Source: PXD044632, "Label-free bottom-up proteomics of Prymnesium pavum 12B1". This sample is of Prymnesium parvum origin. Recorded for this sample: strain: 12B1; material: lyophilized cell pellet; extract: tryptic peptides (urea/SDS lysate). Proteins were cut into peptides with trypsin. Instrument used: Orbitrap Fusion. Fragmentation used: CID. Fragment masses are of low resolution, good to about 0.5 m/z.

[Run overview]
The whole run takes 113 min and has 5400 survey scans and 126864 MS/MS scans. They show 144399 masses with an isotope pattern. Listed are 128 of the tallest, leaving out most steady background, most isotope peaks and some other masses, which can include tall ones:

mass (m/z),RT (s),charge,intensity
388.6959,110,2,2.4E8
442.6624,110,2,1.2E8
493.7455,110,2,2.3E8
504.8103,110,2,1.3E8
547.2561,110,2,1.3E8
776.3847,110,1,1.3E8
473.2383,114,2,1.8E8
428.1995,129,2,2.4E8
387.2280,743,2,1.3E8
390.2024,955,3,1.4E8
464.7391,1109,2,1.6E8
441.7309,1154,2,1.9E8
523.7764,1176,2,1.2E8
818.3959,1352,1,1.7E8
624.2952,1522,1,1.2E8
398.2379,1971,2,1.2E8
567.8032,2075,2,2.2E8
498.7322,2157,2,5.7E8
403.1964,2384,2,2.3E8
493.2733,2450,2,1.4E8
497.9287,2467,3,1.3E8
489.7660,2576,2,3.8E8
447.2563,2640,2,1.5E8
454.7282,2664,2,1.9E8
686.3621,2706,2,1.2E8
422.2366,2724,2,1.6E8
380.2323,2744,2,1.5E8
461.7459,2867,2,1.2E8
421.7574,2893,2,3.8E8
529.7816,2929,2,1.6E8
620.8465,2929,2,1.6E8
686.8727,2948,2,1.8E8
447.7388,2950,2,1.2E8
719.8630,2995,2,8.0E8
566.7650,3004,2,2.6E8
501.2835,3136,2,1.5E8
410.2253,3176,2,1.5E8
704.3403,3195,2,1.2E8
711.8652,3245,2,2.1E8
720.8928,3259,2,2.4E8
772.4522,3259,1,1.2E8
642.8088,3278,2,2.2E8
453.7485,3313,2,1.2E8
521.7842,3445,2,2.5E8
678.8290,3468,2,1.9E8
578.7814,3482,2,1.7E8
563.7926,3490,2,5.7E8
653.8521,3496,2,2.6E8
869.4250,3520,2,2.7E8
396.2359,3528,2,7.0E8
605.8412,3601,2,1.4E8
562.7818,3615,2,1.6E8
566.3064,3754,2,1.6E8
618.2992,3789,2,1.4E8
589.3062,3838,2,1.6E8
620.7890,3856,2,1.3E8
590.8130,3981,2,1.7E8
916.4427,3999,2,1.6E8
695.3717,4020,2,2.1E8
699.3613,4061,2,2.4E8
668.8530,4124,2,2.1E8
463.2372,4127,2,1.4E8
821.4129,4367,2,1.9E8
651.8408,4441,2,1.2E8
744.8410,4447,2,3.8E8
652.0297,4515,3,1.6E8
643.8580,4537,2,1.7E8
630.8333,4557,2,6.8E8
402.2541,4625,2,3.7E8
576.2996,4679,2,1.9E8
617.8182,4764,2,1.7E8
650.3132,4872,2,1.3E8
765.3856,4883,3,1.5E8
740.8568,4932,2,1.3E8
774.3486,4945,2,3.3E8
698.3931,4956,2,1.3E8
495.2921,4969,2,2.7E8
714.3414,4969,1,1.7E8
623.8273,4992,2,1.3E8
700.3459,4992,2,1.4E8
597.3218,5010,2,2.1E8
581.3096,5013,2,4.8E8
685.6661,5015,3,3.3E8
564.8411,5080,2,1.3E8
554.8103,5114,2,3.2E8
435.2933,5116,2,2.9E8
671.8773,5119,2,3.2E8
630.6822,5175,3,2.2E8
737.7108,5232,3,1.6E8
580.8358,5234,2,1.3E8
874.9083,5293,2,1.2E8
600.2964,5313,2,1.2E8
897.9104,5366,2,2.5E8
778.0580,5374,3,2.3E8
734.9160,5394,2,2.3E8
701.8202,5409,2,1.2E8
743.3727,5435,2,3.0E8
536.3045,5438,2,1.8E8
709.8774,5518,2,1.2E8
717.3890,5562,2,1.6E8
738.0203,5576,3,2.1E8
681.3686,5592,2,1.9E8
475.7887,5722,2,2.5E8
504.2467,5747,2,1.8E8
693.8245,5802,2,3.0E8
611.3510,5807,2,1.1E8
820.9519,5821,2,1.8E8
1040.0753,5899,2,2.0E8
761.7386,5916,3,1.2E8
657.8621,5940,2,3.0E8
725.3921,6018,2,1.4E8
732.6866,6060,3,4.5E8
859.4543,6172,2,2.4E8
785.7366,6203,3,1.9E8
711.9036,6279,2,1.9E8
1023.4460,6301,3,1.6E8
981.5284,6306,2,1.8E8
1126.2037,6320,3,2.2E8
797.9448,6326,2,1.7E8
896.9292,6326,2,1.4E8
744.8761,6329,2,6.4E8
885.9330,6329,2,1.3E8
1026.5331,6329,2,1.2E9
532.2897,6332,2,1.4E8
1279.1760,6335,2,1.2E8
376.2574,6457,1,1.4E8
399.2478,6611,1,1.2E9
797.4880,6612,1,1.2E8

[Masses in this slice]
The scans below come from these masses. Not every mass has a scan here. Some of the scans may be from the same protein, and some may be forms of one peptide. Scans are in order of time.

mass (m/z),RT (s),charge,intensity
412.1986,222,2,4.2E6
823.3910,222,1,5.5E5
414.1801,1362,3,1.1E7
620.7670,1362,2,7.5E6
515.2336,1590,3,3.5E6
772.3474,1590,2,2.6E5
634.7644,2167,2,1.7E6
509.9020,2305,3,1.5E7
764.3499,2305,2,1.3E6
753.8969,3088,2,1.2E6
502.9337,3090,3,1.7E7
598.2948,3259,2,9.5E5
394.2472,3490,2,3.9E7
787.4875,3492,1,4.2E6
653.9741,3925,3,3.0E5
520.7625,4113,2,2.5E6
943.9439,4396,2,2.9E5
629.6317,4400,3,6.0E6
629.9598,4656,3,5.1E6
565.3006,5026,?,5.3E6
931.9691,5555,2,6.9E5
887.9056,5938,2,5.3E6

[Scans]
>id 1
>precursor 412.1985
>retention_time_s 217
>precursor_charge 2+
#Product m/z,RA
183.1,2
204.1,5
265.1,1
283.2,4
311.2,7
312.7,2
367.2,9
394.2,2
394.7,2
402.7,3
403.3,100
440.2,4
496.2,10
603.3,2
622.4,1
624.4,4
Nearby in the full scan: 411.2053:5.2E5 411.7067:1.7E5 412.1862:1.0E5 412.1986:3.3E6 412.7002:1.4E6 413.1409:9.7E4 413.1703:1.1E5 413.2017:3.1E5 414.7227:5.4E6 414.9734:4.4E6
Plausible peptides:
1. QAGAEYGK [99%]
From: PseI/NeuA/B-like domain-containing protein (AB1Y20_020291, A0AB34JWN8)
Annotated peaks: b2-NH3 at 183.1, y2 at 204.1, b4-NH3 at 311.2, y6(2+) at 312.7, y3 at 367.2, parent-H2O(2+) at 403.3, b5-NH3 at 440.2, y4 at 496.2, b6-NH3 at 603.3, y6 at 624.4

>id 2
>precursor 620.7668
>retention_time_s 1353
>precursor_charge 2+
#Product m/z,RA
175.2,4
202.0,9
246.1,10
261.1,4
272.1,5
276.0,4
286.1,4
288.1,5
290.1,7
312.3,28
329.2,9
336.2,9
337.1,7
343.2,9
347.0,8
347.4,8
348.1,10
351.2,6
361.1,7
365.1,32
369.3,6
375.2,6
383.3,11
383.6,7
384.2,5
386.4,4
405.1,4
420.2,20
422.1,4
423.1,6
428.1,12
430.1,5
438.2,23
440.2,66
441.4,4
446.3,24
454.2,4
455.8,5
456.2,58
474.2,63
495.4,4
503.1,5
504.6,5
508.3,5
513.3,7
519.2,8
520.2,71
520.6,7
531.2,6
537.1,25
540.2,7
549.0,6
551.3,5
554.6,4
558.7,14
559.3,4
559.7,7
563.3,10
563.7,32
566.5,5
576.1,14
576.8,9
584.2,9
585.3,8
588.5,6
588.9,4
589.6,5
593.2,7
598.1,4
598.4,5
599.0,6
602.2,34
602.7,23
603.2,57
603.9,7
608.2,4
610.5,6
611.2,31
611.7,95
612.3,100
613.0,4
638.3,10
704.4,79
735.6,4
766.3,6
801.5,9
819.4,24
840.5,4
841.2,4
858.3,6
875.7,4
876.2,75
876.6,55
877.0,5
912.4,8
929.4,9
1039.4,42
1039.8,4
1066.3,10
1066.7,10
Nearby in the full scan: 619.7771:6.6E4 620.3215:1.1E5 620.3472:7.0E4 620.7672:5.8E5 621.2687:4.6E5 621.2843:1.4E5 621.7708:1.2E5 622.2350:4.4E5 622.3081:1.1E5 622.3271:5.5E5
Plausible peptides:
1. NSYGDTYGAHR [99%]
From: PseI/NeuA/B-like domain-containing protein (AB1Y20_020291, A0AB34JWN8)
Annotated peaks: y1 at 175.2, b2 at 202.0, b3-NH3 at 348.1, b3 at 365.1, y3 at 383.3, b4-NH3 at 405.1, b4 at 422.1, y4 at 440.2, y4 iso1 at 441.4, b5-H2O at 519.2, y9(2+) at 520.2, b5 at 537.1, y10(2+) at 563.7, y5 at 603.2, parent-H2O(2+) at 611.7, b6 at 638.3, y6 at 704.4, y7 at 819.4, b8 at 858.3, y8 at 876.2, b9-NH3 at 912.4, b9 at 929.4, y9 at 1039.4, b10 at 1066.3

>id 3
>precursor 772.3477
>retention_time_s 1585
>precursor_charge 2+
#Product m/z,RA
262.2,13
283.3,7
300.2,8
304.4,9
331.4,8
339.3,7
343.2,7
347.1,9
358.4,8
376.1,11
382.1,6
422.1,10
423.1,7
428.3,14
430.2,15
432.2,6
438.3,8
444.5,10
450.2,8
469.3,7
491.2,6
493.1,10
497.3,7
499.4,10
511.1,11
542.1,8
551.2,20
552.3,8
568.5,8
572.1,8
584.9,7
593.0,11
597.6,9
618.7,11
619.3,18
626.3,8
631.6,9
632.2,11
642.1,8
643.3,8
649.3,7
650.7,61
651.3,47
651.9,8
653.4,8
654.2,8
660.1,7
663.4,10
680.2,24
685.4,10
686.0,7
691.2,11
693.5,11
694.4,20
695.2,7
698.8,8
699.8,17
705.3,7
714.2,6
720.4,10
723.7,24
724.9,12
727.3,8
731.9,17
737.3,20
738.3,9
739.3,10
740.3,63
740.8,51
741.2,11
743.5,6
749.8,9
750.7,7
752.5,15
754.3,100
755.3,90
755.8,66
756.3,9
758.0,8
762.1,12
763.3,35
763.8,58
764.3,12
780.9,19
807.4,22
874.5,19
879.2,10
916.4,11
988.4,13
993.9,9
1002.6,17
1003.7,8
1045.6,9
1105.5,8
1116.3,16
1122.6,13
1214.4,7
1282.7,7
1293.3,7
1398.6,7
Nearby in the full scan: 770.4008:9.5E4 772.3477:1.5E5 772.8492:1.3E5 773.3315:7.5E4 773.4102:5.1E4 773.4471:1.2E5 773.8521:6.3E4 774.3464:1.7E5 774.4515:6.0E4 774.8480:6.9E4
Plausible peptides:
1. VGSPSNQHWEM(ox)QK [99%]
From: PseI/NeuA/B-like domain-containing protein (AB1Y20_020291, A0AB34JWN8)
Annotated peaks: y3 at 422.1, b5 at 428.3, b6 at 542.1, y4 at 551.2, y4 iso1 at 552.3, y10(2+) at 650.7, b7-NH3 at 653.4, y11(2+) at 694.4, y5 at 737.3, y5 iso1 at 738.3, parent-H2O(2+) at 763.8, b8 at 807.4, y6 at 874.5, y7 at 1002.6, y7 iso1 at 1003.7, b10-NH3 at 1105.5, y8 at 1116.3, b10 at 1122.6, y10-H2O at 1282.7

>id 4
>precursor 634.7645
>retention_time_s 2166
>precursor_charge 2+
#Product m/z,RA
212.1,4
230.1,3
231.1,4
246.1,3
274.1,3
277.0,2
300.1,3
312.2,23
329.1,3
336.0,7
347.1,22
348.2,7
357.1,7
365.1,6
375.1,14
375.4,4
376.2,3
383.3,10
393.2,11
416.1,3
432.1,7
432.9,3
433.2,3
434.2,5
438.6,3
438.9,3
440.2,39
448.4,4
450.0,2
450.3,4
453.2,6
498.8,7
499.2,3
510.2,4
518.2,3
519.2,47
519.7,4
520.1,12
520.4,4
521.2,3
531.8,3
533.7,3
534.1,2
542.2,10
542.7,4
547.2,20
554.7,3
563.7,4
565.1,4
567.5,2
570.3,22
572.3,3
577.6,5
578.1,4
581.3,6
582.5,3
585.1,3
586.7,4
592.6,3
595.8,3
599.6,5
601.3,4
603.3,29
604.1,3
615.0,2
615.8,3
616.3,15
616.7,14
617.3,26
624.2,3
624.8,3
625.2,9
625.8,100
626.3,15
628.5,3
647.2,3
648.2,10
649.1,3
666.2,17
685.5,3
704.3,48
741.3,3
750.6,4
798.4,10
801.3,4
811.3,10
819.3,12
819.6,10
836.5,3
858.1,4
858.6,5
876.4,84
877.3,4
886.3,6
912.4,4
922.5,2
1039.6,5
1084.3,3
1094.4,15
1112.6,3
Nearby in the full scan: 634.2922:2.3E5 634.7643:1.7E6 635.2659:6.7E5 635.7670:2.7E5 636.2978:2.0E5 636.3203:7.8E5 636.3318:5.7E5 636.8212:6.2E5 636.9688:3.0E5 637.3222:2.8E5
Compared with scan 2, the neutral mass is about 28.00 Da heavier. Shared peaks include scan 2's y3, y4, y5, y6, y7 and y8. Moved by the same mass: that scan's b2 to 230.1, b3 to 393.2, b4 to 450.3, b5 to 565.1, b6 to 666.2.
Plausible peptides:
1. (fo)-NSYGDTYGAHR [90%]
From: PseI/NeuA/B-like domain-containing protein (AB1Y20_020291, A0AB34JWN8)
Annotated peaks: b2-H2O at 212.1, b2 at 230.1, y2 at 312.2, b3-H2O at 375.1, y3 at 383.3, b3 at 393.2, b4-H2O at 432.1, y4 at 440.2, b4 at 450.3, b5-H2O at 547.2, b5 at 565.1, y5 at 603.3, parent-H2O(2+) at 625.8, b6-H2O at 648.2, b6 at 666.2, y6 at 704.3, b7-H2O at 811.3, y7 at 819.3, y8 at 876.4, y8 iso1 at 877.3, b8 at 886.3, b10 at 1094.4

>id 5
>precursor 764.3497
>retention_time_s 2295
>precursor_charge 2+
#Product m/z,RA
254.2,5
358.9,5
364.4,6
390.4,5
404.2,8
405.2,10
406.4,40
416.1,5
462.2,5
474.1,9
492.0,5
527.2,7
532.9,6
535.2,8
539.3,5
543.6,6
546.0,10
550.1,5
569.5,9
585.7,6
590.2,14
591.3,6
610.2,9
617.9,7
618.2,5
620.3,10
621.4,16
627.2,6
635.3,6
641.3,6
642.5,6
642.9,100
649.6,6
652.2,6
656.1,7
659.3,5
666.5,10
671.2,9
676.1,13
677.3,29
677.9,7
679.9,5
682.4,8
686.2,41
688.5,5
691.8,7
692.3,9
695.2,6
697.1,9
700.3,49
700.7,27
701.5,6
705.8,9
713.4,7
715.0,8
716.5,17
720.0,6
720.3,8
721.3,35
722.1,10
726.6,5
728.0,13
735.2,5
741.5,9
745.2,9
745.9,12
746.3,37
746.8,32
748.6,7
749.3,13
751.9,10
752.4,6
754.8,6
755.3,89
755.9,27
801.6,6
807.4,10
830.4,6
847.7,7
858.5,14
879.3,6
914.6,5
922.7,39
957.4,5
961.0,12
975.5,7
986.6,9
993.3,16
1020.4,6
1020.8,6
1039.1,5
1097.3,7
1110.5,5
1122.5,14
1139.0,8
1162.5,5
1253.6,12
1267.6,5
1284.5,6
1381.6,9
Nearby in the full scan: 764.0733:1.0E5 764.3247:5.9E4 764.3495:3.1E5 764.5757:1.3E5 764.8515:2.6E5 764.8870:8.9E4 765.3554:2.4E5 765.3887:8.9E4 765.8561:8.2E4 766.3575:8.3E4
Against scan 3, the neutral mass is about 16.00 Da lighter. Shared peaks include that scan's b8 and b10. Shifted by that mass: that scan's y3 to 406.4, y4 to 535.2, y5 to 721.3, y6 to 858.5, y7 to 986.6.
Plausible peptides:
1. VGSPSNQHWEMQK [99%]
From: PseI/NeuA/B-like domain-containing protein (AB1Y20_020291, A0AB34JWN8)
Annotated peaks: b8(2+) at 404.2, y3 at 406.4, y4 at 535.2, y10(2+) at 642.9, b7-H2O at 652.2, y11(2+) at 686.2, y12(2+) at 715.0, y5 at 721.3, y5 iso1 at 722.1, parent-H2O(2+) at 755.3, b8 at 807.4, y6 at 858.5, b9-H2O at 975.5, y7 at 986.6, b9 at 993.3, b10 at 1122.5, b11 at 1253.6, y10-NH3 at 1267.6, y10 at 1284.5, b12 at 1381.6

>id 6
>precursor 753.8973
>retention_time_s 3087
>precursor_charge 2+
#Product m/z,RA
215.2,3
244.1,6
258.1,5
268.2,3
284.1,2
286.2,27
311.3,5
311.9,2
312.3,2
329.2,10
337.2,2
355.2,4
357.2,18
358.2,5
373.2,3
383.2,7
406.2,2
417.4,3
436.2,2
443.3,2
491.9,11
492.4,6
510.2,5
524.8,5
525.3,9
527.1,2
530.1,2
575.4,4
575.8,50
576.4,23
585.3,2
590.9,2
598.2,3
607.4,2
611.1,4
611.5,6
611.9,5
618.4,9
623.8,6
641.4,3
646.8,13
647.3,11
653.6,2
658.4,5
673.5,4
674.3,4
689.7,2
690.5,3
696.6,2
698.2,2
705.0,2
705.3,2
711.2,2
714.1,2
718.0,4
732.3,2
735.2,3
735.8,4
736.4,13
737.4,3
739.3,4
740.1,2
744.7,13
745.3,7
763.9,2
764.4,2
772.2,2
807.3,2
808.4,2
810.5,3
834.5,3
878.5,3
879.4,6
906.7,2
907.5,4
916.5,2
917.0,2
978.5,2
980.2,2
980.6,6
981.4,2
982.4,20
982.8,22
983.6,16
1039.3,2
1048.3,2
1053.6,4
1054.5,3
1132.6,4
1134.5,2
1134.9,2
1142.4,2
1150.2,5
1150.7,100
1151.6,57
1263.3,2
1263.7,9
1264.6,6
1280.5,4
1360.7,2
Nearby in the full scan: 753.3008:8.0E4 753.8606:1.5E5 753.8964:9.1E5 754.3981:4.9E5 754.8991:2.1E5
Plausible peptides:
1. VDAAPAPIVYHEPK [99%]
From: PseI/NeuA/B-like domain-containing protein (AB1Y20_020291, A0AB34JWN8)
Annotated peaks: b2 at 215.2, y2 at 244.1, a3 at 258.1, b3-H2O at 268.2, b3 at 286.2, a4 at 329.2, y3-H2O at 355.2, b4 at 357.2, b4 iso1 at 358.2, y3 at 373.2, b5-H2O at 436.2, y7(2+) at 443.3, y8(2+) at 491.9, y4 at 510.2, b6 at 525.3, y10(2+) at 575.8, y11(2+) at 611.5, y12(2+) at 646.8, y5 at 673.5, parent-H2O(2+) at 744.7, b9 at 834.5, y8 at 982.4, y9 at 1053.6, y10-H2O at 1132.6, y10 at 1150.7, y10 iso1 at 1151.6, b12 at 1263.7, b12 iso1 at 1264.6, b13 at 1360.7

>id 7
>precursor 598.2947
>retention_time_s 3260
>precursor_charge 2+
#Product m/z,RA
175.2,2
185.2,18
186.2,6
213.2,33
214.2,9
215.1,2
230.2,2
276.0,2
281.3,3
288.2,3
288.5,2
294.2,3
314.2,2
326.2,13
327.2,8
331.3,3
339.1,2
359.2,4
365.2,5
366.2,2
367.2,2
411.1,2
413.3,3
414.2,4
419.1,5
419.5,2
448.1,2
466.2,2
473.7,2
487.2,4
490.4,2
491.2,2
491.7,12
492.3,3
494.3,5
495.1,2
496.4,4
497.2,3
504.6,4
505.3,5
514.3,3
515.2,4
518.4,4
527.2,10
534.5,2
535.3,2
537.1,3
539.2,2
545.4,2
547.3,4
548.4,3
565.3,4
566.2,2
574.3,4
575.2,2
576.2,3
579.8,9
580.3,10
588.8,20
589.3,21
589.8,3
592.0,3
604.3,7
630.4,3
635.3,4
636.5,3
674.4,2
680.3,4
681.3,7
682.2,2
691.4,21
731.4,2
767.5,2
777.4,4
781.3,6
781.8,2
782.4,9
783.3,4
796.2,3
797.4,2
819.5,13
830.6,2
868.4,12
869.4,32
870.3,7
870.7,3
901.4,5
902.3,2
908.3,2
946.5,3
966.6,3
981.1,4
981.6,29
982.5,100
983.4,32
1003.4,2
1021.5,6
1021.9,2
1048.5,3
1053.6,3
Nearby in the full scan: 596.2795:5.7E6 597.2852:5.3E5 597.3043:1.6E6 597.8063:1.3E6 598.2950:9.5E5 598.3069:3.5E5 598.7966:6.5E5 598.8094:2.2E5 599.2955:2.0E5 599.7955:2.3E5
Plausible peptides:
1. AASFQSGQMLR [99%]
From: Uncharacterized protein (AB1Y20_022695, A0AB34JIC1)
Annotated peaks: y1 at 175.2, y2 at 288.2, b4-H2O at 359.2, y3 at 419.1, b5-H2O at 487.2, b5 at 505.3, y9(2+) at 527.2, y4 at 547.3, b6-H2O at 574.3, parent-H2O(2+) at 589.3, y5 at 604.3, y6 at 691.4, b8 at 777.4, y7 at 819.5, y8 at 966.6, b10 at 1021.5, y9 at 1053.6

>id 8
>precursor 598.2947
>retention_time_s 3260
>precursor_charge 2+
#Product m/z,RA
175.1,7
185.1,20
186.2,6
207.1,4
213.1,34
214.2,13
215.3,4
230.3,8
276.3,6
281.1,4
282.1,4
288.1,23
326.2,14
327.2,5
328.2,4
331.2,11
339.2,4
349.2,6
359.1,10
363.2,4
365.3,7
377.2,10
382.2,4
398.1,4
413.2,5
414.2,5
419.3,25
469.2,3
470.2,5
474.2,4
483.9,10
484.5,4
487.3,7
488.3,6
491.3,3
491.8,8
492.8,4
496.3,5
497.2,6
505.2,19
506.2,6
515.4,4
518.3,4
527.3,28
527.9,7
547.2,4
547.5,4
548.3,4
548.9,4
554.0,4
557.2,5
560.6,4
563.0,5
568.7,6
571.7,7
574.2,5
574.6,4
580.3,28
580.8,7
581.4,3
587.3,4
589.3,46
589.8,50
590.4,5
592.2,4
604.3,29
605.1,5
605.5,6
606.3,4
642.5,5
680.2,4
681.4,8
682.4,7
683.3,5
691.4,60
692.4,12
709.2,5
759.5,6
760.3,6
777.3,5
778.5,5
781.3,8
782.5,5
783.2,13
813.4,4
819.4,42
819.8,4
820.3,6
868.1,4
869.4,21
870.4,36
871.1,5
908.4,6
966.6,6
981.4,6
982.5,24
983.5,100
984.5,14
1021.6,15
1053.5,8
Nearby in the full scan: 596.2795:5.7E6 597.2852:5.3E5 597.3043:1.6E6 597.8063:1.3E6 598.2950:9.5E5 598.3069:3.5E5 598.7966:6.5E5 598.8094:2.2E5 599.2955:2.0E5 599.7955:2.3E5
The same precursor as scan 7 and at about the same time. The peaks in common include that scan's y2, y3, y5, y6, y7, y8, y9 and y9(2+).
Plausible peptides:
1. AASFQSGQMLR [99%]
From: Uncharacterized protein (AB1Y20_022695, A0AB34JIC1)
Annotated peaks: y1 at 175.1, b3 at 230.3, y2 at 288.1, a4 at 349.2, b4-H2O at 359.1, b4 at 377.2, y3 at 419.3, y8(2+) at 483.9, b5-H2O at 487.3, b5 at 505.2, b5 iso1 at 506.2, y9(2+) at 527.3, y5-NH3 at 587.3, parent-H2O(2+) at 589.3, b6 at 592.2, y5 at 604.3, y5 iso1 at 605.1, y6 at 691.4, y6 iso1 at 692.4, b8-NH3 at 760.3, b8 at 777.3, y7 at 819.4, b9 at 908.4, y8 at 966.6, b10 at 1021.6, y9 at 1053.5

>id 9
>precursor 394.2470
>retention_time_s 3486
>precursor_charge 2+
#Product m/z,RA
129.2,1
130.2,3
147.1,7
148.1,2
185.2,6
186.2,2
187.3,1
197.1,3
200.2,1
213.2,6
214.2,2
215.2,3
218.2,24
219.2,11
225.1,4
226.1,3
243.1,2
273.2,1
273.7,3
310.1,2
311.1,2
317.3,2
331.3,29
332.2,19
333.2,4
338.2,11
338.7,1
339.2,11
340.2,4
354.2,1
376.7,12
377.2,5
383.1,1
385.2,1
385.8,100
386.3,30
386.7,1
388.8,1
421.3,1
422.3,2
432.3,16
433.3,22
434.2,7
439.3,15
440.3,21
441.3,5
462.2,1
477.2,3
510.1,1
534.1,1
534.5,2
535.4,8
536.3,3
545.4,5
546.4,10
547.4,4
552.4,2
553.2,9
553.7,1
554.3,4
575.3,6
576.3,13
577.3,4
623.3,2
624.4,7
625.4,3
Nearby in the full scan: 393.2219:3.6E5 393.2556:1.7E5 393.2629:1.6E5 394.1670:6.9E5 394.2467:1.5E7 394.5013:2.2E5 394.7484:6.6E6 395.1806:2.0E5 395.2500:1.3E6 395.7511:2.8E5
Plausible peptides:
1. ELLTLAK [90%]
From: PseI/NeuA/B-like domain-containing protein (AB1Y20_020291, A0AB34JWN8)
Annotated peaks: y1-NH3 at 130.2, y1 at 147.1, a2 at 215.2, y2 at 218.2, b2-H2O at 225.1, y3 at 331.3, b3-H2O at 338.2, y4 at 432.3, b4-H2O at 439.3, y5 at 545.4, b5-H2O at 552.4

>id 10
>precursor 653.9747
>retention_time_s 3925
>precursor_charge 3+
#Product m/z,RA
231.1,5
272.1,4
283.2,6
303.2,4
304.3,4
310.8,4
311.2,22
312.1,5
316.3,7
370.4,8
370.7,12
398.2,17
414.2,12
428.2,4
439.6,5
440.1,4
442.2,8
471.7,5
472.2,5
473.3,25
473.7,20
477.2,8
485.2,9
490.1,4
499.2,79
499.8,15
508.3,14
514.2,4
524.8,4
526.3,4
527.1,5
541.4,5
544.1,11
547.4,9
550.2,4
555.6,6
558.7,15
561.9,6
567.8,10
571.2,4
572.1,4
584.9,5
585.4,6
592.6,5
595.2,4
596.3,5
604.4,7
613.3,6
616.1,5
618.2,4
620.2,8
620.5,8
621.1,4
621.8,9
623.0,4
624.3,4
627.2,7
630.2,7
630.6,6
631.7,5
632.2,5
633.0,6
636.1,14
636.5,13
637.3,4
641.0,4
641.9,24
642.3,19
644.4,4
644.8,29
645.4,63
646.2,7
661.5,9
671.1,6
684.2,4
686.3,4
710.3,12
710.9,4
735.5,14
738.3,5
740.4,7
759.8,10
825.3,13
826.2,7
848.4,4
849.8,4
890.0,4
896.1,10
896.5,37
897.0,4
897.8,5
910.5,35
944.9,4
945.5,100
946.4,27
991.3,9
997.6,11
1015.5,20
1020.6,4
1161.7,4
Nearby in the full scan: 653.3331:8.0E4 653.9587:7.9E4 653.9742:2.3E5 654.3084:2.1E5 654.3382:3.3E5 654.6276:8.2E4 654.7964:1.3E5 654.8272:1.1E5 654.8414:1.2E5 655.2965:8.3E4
Plausible peptides:
1. HEYNPVSSTPLDPGYQR [99%]
From: Uncharacterized protein (AB1Y20_022695, A0AB34JIC1)
Annotated peaks: y2 at 303.2, b6(2+) at 370.7, b7(2+) at 414.2, y8(2+) at 473.3, b9-H2O(2+) at 499.2, b9(2+) at 508.3, b4 at 544.1, y5 at 620.5, y6 at 735.5, b6 at 740.4, y7 at 848.4, b8-H2O at 896.5, y8 at 945.5, y8 iso1 at 946.4, b9 at 1015.5

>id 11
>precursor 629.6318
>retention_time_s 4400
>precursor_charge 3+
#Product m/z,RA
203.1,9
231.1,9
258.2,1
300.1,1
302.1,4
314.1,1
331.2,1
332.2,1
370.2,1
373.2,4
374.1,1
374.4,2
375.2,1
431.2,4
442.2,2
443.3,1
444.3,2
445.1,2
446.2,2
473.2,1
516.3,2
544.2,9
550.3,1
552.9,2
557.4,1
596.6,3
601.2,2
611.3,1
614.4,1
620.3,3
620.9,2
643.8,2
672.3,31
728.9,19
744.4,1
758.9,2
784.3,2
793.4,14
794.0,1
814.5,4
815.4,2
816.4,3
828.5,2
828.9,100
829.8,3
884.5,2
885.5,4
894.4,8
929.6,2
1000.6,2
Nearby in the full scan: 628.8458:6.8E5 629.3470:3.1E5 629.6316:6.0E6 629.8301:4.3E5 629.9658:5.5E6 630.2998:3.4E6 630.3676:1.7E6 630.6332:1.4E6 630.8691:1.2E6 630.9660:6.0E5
Plausible peptides:
1. VMAEIGC(cam)NHMGNLEIAK [99%]
From: PseI/NeuA/B-like domain-containing protein (AB1Y20_020291, A0AB34JWN8)
Annotated peaks: a2 at 203.1, b2 at 231.1, b3 at 302.1, b4 at 431.2, a5 at 516.3, b5 at 544.2, y16(3+) at 596.6, y11(2+) at 643.8, y12(2+) at 672.3, y13(2+) at 728.9, y14(2+) at 793.4, y15(2+) at 828.9, y16-H2O(2+) at 885.5, y16(2+) at 894.4

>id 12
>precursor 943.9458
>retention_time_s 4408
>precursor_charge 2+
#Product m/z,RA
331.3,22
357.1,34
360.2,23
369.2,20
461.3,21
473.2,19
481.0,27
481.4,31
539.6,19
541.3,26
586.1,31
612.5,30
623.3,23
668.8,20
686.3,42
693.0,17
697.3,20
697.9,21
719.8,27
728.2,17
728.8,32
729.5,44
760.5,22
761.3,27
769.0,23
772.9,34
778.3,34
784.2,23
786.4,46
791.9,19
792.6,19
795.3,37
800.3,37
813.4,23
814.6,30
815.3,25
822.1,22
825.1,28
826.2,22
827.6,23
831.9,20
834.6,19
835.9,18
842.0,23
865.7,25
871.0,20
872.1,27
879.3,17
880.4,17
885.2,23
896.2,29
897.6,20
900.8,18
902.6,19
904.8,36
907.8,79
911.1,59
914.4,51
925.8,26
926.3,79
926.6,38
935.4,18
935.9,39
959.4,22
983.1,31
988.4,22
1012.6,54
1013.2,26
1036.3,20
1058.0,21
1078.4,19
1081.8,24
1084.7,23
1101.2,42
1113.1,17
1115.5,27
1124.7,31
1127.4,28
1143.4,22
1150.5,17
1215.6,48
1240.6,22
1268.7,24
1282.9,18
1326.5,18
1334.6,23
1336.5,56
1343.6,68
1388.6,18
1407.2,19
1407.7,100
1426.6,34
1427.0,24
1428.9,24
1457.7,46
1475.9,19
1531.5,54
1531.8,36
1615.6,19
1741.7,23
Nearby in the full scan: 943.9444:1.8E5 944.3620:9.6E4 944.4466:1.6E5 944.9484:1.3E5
Plausible peptides:
1. VMAEIGC(cam)NHMGNLEIAK [90%]
From: PseI/NeuA/B-like domain-containing protein (AB1Y20_020291, A0AB34JWN8)
Annotated peaks: y3 at 331.3, y13(2+) at 728.8, b7 at 761.3, y9 at 1012.6, b10 at 1143.4, y12 at 1343.6

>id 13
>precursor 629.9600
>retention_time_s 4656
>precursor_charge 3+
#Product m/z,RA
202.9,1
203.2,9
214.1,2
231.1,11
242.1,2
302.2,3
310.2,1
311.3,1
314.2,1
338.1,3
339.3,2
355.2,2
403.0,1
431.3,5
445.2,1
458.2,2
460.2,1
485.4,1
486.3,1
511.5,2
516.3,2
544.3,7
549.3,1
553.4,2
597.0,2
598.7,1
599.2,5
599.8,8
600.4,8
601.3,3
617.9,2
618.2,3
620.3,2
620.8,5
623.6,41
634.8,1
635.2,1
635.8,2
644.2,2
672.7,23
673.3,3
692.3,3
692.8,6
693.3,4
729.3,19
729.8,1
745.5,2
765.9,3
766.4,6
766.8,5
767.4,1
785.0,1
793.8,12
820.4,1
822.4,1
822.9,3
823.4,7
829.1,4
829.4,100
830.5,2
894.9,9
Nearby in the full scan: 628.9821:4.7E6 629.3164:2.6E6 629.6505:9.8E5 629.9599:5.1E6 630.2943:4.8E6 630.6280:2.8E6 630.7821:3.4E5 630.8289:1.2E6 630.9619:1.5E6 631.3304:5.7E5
Plausible peptides:
1. VMAEIGC(cam)NHMGDLEIAK [99%]
From: PseI/NeuA/B-like domain-containing protein (AB1Y20_020291, A0AB34JWN8) (or a close relative)
Annotated peaks: a2 at 203.2, b2 at 231.1, b3 at 302.2, b4 at 431.3, a5 at 516.3, b5 at 544.3, y11(2+) at 644.2, y12(2+) at 672.7, y13(2+) at 729.3, y14(2+) at 793.8, y15(2+) at 829.4, y16(2+) at 894.9

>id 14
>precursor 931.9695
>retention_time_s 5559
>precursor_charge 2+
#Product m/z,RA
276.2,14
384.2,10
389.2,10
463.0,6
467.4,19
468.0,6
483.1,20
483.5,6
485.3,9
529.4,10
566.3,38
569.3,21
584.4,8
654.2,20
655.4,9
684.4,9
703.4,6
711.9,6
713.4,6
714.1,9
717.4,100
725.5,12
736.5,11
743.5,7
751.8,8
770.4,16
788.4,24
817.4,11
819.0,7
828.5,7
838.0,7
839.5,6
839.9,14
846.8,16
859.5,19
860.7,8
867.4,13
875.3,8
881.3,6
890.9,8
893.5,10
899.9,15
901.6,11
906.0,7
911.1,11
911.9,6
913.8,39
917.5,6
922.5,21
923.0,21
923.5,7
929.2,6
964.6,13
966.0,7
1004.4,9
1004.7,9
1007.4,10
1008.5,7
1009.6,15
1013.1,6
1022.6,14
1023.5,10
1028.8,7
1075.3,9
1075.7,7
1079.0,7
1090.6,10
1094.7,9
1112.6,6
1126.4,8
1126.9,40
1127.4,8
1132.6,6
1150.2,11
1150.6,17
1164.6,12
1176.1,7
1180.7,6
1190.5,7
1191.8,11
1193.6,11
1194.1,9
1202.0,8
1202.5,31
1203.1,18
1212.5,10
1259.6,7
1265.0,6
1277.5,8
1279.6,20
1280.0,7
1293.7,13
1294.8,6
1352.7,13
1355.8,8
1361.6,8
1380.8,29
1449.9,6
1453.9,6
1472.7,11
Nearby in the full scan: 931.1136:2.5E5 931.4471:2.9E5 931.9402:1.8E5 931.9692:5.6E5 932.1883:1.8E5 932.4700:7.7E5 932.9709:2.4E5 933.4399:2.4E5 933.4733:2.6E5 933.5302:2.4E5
Plausible peptides:
1. (fo)-ELLTVEQYAAPHPNPR [65%]
From: PseI/NeuA/B-like domain-containing protein (AB1Y20_020291, A0AB34JWN8), if the peptide is right
Annotated peaks: b3 at 384.2, b4-H2O at 467.4, y4 at 483.1, b4 at 485.3, b5-H2O at 566.3, b5 at 584.4, b6 at 713.4, y6 at 717.4, y7-H2O at 770.4, y7 at 788.4, y8 at 859.5, y8 iso1 at 860.7, parent-H2O(2+) at 923.0, b8 at 1004.7, y9 at 1022.6, y9 iso1 at 1023.5, b9 at 1075.7, y10-H2O at 1132.6, y10 at 1150.6, y11 at 1279.6, b12 at 1380.8

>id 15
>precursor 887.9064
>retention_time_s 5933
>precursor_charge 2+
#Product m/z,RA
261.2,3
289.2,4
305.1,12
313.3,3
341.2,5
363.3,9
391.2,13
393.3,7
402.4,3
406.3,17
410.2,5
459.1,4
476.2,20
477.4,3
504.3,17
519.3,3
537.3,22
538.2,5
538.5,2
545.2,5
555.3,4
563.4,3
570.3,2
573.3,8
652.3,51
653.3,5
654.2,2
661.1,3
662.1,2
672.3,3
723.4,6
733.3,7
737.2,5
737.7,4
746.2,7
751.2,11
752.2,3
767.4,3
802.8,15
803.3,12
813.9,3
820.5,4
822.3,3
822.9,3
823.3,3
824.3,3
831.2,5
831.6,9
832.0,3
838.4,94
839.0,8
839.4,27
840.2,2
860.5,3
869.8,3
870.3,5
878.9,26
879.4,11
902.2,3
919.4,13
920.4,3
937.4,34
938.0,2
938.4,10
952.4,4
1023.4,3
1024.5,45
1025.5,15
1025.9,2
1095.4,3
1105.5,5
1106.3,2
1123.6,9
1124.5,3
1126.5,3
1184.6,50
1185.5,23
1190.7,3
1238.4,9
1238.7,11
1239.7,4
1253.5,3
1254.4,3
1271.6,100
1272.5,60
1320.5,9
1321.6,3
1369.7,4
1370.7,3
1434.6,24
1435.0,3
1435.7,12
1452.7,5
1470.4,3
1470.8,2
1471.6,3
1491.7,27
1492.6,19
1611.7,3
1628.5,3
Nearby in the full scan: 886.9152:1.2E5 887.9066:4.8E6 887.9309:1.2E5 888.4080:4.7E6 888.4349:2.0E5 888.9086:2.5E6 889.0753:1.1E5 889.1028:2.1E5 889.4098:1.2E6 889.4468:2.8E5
Plausible peptides:
1. IGLGYSC(cam)SVWDMTSAK [99%]
From: PseI/NeuA/B-like domain-containing protein (AB1Y20_020291, A0AB34JWN8)
Annotated peaks: y3 at 305.1, a4 at 313.3, b4 at 341.2, y4 at 406.3, a5 at 476.2, b5 at 504.3, y5-H2O at 519.3, y5 at 537.3, y5 iso1 at 538.2, a6 at 563.4, b6-H2O at 573.3, y6 at 652.3, y6 iso1 at 653.3, a7 at 723.4, b7-H2O at 733.3, b7 at 751.2, b7 iso1 at 752.2, y14(2+) at 802.8, y15(2+) at 831.6, y7 or b8 at 838.4, parent-H2O(2+) at 878.9, b9-H2O or y8-H2O at 919.4, y8 at 937.4, y9 at 1024.5, y9 iso1 at 1025.5, b10-H2O at 1105.5, b10-H2O iso1 at 1106.3, b10 at 1123.6, b10 iso1 at 1124.5, y10 at 1184.6, y10 iso1 at 1185.5, y11-H2O at 1253.5, y11-H2O iso1 at 1254.4, y11 at 1271.6, y11 iso1 at 1272.5, b12 at 1369.7, b12 iso1 at 1370.7, y12 at 1434.6, b13-H2O at 1452.7, b13 at 1470.8, y13 at 1491.7, y13 iso1 at 1492.6

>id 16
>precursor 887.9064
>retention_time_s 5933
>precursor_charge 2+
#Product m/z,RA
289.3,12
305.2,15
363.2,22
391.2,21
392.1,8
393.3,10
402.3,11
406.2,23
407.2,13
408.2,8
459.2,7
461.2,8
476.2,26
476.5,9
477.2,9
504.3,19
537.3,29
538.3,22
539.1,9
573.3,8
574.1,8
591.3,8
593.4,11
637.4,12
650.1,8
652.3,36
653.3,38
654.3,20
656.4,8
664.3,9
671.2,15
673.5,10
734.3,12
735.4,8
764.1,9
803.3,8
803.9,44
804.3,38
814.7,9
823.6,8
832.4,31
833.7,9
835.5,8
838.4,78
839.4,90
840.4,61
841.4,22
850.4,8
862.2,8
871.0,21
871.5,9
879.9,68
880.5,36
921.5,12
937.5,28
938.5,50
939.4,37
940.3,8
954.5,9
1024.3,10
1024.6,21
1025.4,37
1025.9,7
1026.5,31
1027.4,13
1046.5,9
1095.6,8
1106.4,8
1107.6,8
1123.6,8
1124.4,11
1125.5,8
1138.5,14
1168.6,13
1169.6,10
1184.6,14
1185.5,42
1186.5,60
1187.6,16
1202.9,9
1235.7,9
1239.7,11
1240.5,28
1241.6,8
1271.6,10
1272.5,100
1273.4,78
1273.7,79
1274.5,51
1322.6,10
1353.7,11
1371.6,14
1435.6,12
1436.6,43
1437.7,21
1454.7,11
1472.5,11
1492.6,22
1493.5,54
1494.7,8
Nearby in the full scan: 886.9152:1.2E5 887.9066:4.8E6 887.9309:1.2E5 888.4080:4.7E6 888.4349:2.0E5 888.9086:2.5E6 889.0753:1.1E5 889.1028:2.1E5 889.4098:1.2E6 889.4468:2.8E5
The same precursor as scan 15 and at about the same time. The peaks in common include that scan's b10, y3, y4, y5, y6, y9, y10 and y11.
Plausible peptides:
1. IGLGYSC(cam)SVWDMTSAK [90%]
From: PseI/NeuA/B-like domain-containing protein (AB1Y20_020291, A0AB34JWN8)
Annotated peaks: y3 at 305.2, y4 at 406.2, b5 at 504.3, y5 at 537.3, b6-H2O at 573.3, b6 at 591.3, y6 at 652.3, y7 or b8 at 838.4, y8 or b9 at 937.5, y9 at 1024.6, a10 at 1095.6, b10 at 1123.6, y10 at 1184.6, y11 at 1271.6

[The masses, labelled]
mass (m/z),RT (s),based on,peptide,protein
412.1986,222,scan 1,QAGAEYGK,PseI/NeuA/B-like domain-containing protein (A0AB34JWN8)
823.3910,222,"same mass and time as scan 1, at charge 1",QAGAEYGK,PseI/NeuA/B-like domain-containing protein (A0AB34JWN8)
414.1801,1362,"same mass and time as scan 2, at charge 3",NSYGDTYGAHR,PseI/NeuA/B-like domain-containing protein (A0AB34JWN8)
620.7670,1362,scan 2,NSYGDTYGAHR,PseI/NeuA/B-like domain-containing protein (A0AB34JWN8)
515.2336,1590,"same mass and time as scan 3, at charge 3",VGSPSNQHWEM(ox)QK,PseI/NeuA/B-like domain-containing protein (A0AB34JWN8)
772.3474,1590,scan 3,VGSPSNQHWEM(ox)QK,PseI/NeuA/B-like domain-containing protein (A0AB34JWN8)
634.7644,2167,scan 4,(fo)-NSYGDTYGAHR,PseI/NeuA/B-like domain-containing protein (A0AB34JWN8)
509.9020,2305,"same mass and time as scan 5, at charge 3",VGSPSNQHWEMQK,PseI/NeuA/B-like domain-containing protein (A0AB34JWN8)
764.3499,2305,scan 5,VGSPSNQHWEMQK,PseI/NeuA/B-like domain-containing protein (A0AB34JWN8)
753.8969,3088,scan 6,VDAAPAPIVYHEPK,PseI/NeuA/B-like domain-containing protein (A0AB34JWN8)
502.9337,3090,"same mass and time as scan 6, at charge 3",VDAAPAPIVYHEPK,PseI/NeuA/B-like domain-containing protein (A0AB34JWN8)
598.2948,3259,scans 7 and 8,AASFQSGQMLR,Uncharacterized protein (A0AB34JIC1)
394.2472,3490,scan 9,ELLTLAK,PseI/NeuA/B-like domain-containing protein (A0AB34JWN8)
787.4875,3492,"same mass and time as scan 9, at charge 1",ELLTLAK,PseI/NeuA/B-like domain-containing protein (A0AB34JWN8)
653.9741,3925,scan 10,HEYNPVSSTPLDPGYQR,Uncharacterized protein (A0AB34JIC1)
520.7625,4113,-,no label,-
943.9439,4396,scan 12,VMAEIGC(cam)NHMGNLEIAK,PseI/NeuA/B-like domain-containing protein (A0AB34JWN8)
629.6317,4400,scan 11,VMAEIGC(cam)NHMGNLEIAK,PseI/NeuA/B-like domain-containing protein (A0AB34JWN8)
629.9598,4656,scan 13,VMAEIGC(cam)NHMGDLEIAK,PseI/NeuA/B-like domain-containing protein (A0AB34JWN8) (or a close relative)
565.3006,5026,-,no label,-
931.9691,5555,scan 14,(fo)-ELLTVEQYAAPHPNPR (uncertain),"PseI/NeuA/B-like domain-containing protein (A0AB34JWN8), if the peptide is right"
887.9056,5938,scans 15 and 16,IGLGYSC(cam)SVWDMTSAK,PseI/NeuA/B-like domain-containing protein (A0AB34JWN8)

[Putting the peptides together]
- Scans 1, 2, 3, 4, 5, 6, 9, 11, 12, 13, 15 and 16: 8 peptides of PseI/NeuA/B-like domain-containing protein (AB1Y20_020291, A0AB34JWN8). These scans cover residues 8-53, 77-87, 107-122 and 134-146 of its 312 residues. 1 of the peptides could also come from a close relative. Scan 14 may belong here too.
- Scans 7, 8 and 10: 2 peptides of Uncharacterized protein (AB1Y20_022695, A0AB34JIC1). These scans cover residues 28-44 and 164-174 of its 256 residues.